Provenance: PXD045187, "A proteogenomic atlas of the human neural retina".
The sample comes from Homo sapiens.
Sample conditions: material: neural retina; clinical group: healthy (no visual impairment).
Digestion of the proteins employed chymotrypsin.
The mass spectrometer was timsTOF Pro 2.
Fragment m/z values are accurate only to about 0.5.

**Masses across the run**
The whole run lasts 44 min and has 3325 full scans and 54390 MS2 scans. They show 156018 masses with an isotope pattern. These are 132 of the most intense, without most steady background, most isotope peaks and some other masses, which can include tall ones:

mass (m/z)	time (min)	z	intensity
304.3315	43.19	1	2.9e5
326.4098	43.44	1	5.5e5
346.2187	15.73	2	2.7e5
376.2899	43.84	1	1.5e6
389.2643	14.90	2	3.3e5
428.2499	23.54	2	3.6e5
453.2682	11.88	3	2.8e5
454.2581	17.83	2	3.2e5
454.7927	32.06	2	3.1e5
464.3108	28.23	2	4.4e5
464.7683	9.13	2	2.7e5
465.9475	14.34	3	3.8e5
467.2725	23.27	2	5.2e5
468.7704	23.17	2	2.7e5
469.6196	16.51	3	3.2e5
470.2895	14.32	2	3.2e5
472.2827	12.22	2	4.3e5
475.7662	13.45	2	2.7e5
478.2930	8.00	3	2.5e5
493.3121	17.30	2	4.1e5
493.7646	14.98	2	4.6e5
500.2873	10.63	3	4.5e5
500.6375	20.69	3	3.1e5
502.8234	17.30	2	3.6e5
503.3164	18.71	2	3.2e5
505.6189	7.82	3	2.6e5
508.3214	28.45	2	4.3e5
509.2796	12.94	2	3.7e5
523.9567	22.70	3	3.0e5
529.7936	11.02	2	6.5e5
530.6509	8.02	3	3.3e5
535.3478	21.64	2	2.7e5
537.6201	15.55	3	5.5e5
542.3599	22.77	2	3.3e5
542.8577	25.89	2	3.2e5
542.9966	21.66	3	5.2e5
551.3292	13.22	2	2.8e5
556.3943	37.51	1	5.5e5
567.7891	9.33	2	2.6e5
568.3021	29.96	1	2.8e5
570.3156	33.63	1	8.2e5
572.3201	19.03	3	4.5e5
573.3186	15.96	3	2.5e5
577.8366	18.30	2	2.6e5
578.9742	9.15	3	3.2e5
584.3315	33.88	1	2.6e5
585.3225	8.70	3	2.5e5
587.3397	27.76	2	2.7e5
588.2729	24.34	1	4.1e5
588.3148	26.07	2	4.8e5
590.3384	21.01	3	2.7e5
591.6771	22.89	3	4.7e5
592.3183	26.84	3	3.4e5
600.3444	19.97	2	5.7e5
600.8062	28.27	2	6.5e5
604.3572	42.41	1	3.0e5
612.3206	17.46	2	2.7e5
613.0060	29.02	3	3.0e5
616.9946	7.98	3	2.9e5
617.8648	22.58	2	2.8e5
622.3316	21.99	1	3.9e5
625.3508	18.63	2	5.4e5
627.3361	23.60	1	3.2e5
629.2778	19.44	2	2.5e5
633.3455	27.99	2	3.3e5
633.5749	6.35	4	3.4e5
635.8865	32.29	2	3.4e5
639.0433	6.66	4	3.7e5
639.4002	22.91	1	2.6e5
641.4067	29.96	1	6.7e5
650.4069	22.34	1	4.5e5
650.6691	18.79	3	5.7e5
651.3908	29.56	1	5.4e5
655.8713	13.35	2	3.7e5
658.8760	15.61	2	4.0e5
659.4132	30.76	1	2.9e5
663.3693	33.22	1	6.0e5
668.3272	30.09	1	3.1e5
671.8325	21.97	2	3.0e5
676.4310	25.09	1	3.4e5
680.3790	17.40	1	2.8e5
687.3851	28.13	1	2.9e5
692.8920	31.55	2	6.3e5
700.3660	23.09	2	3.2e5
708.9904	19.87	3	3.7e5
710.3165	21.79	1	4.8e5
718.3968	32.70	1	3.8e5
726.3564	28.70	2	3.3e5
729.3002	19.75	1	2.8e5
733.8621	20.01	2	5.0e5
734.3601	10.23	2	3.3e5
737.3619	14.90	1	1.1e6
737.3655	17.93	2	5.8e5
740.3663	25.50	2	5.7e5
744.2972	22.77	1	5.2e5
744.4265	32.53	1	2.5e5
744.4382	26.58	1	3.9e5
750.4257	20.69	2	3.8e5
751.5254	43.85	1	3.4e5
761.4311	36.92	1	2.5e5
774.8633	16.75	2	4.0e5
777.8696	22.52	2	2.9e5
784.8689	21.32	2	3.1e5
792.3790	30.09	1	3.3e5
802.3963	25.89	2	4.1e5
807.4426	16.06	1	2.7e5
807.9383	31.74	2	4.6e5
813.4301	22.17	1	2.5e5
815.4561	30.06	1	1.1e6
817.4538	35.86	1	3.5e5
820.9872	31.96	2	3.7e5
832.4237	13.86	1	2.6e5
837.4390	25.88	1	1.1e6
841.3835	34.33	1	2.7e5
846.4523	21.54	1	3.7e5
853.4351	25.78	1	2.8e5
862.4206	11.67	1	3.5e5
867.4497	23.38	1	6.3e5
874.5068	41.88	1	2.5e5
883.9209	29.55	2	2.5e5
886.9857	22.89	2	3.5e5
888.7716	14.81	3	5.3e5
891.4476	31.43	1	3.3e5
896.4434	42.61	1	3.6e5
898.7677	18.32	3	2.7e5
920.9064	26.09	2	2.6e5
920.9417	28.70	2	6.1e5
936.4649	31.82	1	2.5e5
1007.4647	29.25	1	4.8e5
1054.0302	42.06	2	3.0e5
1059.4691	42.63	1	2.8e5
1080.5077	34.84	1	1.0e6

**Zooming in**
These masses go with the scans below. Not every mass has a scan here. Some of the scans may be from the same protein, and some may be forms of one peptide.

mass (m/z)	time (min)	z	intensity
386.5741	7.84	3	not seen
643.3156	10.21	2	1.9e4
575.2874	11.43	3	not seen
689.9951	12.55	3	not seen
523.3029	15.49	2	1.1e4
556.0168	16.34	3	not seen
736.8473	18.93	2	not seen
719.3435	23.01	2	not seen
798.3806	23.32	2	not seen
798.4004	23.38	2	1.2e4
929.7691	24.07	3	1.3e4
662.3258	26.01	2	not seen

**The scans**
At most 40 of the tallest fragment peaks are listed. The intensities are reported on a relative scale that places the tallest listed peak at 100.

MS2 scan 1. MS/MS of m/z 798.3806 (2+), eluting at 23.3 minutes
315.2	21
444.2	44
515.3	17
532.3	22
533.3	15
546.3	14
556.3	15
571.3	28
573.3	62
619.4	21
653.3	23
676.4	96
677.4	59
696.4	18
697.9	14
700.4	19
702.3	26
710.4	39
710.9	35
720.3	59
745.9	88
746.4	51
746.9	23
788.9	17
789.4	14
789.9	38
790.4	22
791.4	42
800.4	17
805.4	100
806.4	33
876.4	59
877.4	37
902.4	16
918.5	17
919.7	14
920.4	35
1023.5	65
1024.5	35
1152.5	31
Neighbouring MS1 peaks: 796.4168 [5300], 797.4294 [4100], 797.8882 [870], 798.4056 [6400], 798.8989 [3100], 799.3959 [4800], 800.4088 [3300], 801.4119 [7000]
Putative IDs: {"SNIEEFAEGSKINAS": "99%"}
Peak annotations: b3 315.2, b4 444.2, y5-17 515.3, y5 532.3, b5-17 556.3, b5 573.3, y6 619.4, b12^2 653.3, y7 676.4, y13^2 697.9, b6-18 702.3, b13^2 710.4, b6 720.3, b14^2 or y14-18^2 745.9, p-18^2 789.4, b7 791.4, y8 805.4, y8 iso1 806.4, y9 876.4, y9 iso1 877.4, b8-18 902.4, b8 920.4, y10 1023.5, y10 iso1 1024.5, y11 1152.5

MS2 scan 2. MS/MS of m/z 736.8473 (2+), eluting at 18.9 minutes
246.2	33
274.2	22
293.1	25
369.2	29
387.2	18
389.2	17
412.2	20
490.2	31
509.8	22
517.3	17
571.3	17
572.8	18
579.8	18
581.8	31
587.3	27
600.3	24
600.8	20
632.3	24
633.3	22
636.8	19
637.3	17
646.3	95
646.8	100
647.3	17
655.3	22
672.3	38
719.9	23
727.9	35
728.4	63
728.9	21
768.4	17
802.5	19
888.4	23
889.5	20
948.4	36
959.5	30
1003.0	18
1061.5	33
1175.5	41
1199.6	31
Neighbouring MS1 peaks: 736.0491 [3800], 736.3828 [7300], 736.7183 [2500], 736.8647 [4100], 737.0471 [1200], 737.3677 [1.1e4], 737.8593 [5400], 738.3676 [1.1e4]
Putative IDs: {"SWDTSKKDLTEY": "99%"}
Peak annotations: a2 246.2, b2 274.2, y2-18 293.1, b3 389.2, y3 412.2, b4 490.2, b10^2 581.8, y10^2 600.3, b11^2 646.3, p-18^2 727.9, y6 768.4, b8 948.4, b9 1061.5, y10 1199.6

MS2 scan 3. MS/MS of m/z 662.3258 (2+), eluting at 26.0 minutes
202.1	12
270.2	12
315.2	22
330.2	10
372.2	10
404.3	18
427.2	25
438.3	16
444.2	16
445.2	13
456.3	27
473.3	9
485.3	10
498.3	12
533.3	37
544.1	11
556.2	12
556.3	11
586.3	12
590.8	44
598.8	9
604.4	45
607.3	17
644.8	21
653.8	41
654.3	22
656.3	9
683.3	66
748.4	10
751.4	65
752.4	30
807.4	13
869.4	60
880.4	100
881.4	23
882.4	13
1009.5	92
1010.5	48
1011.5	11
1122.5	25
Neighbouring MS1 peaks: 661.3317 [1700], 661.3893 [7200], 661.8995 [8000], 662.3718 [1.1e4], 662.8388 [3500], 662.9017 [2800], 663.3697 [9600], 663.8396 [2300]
Relative to scan 1, the neutral mass is about 272.11 Da lighter. The peaks in common include that scan's b3 and b4. Moved by the same mass: scan 1's y7 to 404.3 (y4 here), y8 to 533.3 (y5 here), y9 to 604.4 (y6 here), y10 to 751.4 (y7 here), y11 to 880.4 (y8 here).
Putative IDs: {"SNIEEFAEGSKI": "99%"}
Peak annotations: b2 202.1, b3 315.2, y3-17 330.2, y4 404.3, b4-17 427.2, b4 444.2, y5 533.3, b5-17 556.2, y6-18 586.3, y6 604.4, y7 751.4, y7 iso1 752.4, y8 880.4, y8 iso1 881.4, y9 1009.5, y9 iso1 1010.5, y10 1122.5

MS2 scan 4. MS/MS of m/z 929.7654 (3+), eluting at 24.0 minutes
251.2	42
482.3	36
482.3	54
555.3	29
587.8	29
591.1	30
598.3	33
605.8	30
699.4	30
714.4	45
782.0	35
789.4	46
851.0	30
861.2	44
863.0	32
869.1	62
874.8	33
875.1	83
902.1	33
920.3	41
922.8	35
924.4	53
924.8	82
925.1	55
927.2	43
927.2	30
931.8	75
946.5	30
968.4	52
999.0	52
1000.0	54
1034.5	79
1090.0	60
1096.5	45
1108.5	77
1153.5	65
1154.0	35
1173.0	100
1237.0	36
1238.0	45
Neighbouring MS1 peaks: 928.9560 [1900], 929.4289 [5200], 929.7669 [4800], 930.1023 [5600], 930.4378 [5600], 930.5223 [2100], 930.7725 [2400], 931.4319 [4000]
Putative IDs: {"SNIEEFAEGSKINASKNQQDDGKMF": "90%"}
Peak annotations: y4 482.3, b5-18 555.3, b11-18^2 587.8, y10^2 605.8, b15^2 789.4, b24^3 875.1, b8 920.3, y8 968.4, y18^2 999.0, y19^2 1034.5, b20^2 1096.5, y20^2 1108.5, b21^2 1153.5, y21^2 or b22-18^2 1173.0, y22^2 1237.0

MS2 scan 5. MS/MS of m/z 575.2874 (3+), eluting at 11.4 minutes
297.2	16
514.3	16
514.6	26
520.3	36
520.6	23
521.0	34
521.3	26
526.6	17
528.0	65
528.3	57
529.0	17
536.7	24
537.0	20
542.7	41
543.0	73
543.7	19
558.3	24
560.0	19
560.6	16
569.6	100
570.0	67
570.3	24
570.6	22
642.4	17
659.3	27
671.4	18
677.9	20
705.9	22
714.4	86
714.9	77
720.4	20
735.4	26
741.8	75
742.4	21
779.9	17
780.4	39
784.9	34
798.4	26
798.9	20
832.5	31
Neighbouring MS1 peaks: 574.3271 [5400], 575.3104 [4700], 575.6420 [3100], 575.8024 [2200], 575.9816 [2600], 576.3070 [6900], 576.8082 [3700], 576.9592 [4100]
Putative IDs: {"KINASKNQQDDGKMF": "85%"}
Peak annotations: y2 297.2, b5 514.3, b14^3 520.3, p-18^3 569.6, b6 642.4, b13^2 714.4, y13^2 741.8, b14^2 779.9, y14^2 798.4

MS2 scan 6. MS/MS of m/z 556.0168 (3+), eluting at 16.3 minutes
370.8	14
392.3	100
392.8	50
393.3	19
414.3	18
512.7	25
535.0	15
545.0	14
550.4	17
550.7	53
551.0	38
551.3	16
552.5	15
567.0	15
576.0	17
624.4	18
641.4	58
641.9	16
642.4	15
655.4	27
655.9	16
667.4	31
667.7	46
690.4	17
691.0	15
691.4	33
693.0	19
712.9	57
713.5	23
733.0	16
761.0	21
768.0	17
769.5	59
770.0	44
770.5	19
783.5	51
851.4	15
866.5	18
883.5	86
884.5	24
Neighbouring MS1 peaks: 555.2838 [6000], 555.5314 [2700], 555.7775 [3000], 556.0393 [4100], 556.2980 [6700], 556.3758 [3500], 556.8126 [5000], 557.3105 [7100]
Putative IDs: {"KLDGKLIDPKRAKAL": "90%"}
Peak annotations: y7^2 392.3, b4 414.3, p-18^3 550.4, b6 or y12^2 655.4, y13^2 712.9, b14^2 768.0, y14^2 769.5, y7 783.5, b8 883.5, b8 iso1 884.5

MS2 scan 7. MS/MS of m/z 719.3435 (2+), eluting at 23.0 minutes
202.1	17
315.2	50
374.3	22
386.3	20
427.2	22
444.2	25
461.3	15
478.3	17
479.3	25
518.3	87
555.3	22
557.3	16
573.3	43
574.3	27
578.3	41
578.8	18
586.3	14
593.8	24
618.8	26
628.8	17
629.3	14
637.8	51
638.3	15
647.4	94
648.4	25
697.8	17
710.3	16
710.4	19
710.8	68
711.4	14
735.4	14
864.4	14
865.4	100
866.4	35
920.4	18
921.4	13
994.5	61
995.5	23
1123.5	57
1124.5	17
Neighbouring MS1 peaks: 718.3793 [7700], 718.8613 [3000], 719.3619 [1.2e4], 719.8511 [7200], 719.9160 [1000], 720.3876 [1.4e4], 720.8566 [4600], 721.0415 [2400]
Against scan 3, this peptide measures about 114.04 Da heavier. Recurring here: scan 3's b2, b3 and b4. Shifted by that mass: that scan's y4 to 518.3 (y5 here), y5 to 647.4 (y6 here), y7 to 865.4 (y8 here), y8 to 994.5 (y9 here), y9 to 1123.5 (y10 here).
Putative IDs: {"SNIEEFAEGSKIN": "99%"}
Peak annotations: b2 202.1, b3 315.2, y3 374.3, b4-17 427.2, b4 444.2, y4 461.3, y5 518.3, b5-18 555.3, b5 573.3, y11^2 618.8, y6-18 629.3, y6 647.4, y6 iso1 648.4, p-18^2 710.4, y8 865.4, y8 iso1 866.4, b8 920.4, y9 994.5, y9 iso1 995.5, y10 1123.5, y10 iso1 1124.5

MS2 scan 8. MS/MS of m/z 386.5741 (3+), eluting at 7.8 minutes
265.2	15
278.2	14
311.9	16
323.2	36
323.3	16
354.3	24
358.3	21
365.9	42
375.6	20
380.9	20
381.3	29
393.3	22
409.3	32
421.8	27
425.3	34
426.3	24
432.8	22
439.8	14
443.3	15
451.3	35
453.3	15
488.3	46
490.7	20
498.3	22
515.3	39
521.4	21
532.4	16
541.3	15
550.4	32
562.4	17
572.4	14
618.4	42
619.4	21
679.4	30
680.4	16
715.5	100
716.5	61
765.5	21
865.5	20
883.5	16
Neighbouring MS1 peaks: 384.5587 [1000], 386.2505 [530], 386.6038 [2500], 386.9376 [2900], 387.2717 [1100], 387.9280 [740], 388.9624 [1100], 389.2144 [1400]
Putative IDs: {"KGKEPPKKVF": "99%"}
Peak annotations: y2 265.2, y6^2 358.3, p-18^3 380.9, y3 393.3, b4-18 425.3, b4 443.3, y9^2 515.3, y4 521.4, y5 618.4, y5 iso1 619.4, y6 715.5, y6 iso1 716.5, b7 765.5

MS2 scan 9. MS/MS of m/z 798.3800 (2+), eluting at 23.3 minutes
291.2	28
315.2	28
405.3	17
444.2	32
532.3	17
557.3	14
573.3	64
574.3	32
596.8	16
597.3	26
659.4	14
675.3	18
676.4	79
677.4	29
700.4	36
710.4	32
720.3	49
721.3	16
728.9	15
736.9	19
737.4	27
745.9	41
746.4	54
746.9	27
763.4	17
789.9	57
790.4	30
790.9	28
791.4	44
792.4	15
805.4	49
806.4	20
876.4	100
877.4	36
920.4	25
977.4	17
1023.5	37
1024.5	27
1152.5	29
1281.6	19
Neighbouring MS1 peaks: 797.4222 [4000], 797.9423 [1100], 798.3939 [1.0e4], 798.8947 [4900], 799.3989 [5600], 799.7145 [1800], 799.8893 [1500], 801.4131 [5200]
The same precursor as scan 1 and at about the same time. The peaks in common include scan 1's b8, b13^2, y5, y7, y8, y9, y10 and y11.
Putative IDs: {"SNIEEFAEGSKINAS": "99%"}
Peak annotations: y3 291.2, b3 315.2, b4 444.2, y5 532.3, b5 573.3, b5 iso1 574.3, b11^2 596.8, y7-17 659.4, y7 676.4, y7 iso1 677.4, b13^2 710.4, b6 720.3, b6 iso1 721.3, b14^2 or y14-18^2 745.9, a7 763.4, b7 791.4, b7 iso1 792.4, y8 805.4, y8 iso1 806.4, y9 876.4, y9 iso1 877.4, b8 920.4, b9 977.4, y10 1023.5, y10 iso1 1024.5, y11 1152.5, y12 1281.6

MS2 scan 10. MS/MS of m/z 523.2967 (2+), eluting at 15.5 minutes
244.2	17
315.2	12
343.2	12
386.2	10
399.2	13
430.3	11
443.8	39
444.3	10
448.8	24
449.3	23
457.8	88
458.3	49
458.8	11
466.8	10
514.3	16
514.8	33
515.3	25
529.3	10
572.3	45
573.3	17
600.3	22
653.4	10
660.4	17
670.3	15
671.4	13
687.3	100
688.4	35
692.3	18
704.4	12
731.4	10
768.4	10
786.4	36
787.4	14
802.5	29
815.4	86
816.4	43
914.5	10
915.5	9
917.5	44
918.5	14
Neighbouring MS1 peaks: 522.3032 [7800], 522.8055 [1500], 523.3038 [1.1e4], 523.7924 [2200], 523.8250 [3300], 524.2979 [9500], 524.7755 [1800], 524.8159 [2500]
Putative IDs: {"KDAASVDKVL": "99%"}
Peak annotations: b2 244.2, b3 315.2, b4 386.2, b9^2 457.8, p-18^2 514.3, b6 572.3, y5 573.3, y6 660.4, b7-17 670.3, b7 687.3, b7 iso1 688.4, y7 731.4, y8 802.5, b8 815.4, b8 iso1 816.4, b9 914.5, y9 917.5, y9 iso1 918.5

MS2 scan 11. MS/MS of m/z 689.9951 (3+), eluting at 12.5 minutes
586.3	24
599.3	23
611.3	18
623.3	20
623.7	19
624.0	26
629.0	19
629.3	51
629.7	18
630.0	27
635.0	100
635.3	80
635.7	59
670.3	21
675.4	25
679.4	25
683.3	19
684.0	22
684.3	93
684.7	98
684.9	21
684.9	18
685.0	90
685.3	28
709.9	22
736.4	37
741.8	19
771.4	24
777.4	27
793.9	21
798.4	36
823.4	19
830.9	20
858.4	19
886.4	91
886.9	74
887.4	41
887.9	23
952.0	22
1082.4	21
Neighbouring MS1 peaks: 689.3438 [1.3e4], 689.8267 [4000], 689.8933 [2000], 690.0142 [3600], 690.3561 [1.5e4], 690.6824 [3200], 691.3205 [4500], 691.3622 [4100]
Against scan 5, the neutral mass is about 344.12 Da heavier. Shared peaks include scan 5's y13^2 and y14^2. Moved by the same mass, divided by the ion's charge: that scan's b5 to 858.4 (b9 here), b13^2 to 886.4 (b17^2 here), b14^2 to 952.0 (b18^2 here), b14^3 to 635.0 (b18^3 here).
Putative IDs: {"AEGSKINASKNQQDDGKMF": "99%"}
Peak annotations: b6 586.3, y17^3 623.7, b18^3 635.0, b7-17 683.3, p-18^3 684.3, y12^2 685.0, b14^2 736.4, y13^2 741.8, b8 771.4, b15^2 793.9, y14^2 798.4, y7-17 823.4, b9 858.4, b17^2 886.4, b18^2 952.0, y9 1082.4

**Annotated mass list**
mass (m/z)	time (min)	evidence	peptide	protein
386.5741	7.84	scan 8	KGKEPPKKVF	HNRNPDL
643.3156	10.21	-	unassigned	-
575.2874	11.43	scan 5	KINASKNQQDDGKMF	HNRNPDL
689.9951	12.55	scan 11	AEGSKINASKNQQDDGKMF	HNRNPDL
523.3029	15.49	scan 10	KDAASVDKVL	HNRNPDL
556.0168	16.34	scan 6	KLDGKLIDPKRAKAL	HNRNPDL
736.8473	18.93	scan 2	SWDTSKKDLTEY	HNRNPDL
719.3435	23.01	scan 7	SNIEEFAEGSKIN	HNRNPDL
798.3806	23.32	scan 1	SNIEEFAEGSKINAS	HNRNPDL
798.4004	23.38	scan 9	SNIEEFAEGSKINAS	HNRNPDL
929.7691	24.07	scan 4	SNIEEFAEGSKINASKNQQDDGKMF	HNRNPDL
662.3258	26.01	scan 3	SNIEEFAEGSKI	HNRNPDL

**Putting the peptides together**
- Scans 1, 2, 3, 4, 5, 6, 7, 8, 9, 10 and 11: 10 peptides of Heterogeneous nuclear ribonucleoprotein D-like (HNRNPDL, O14979). These scans cover residues 127-151, 156-167, 197-206 and 212-236 of its 420 residues.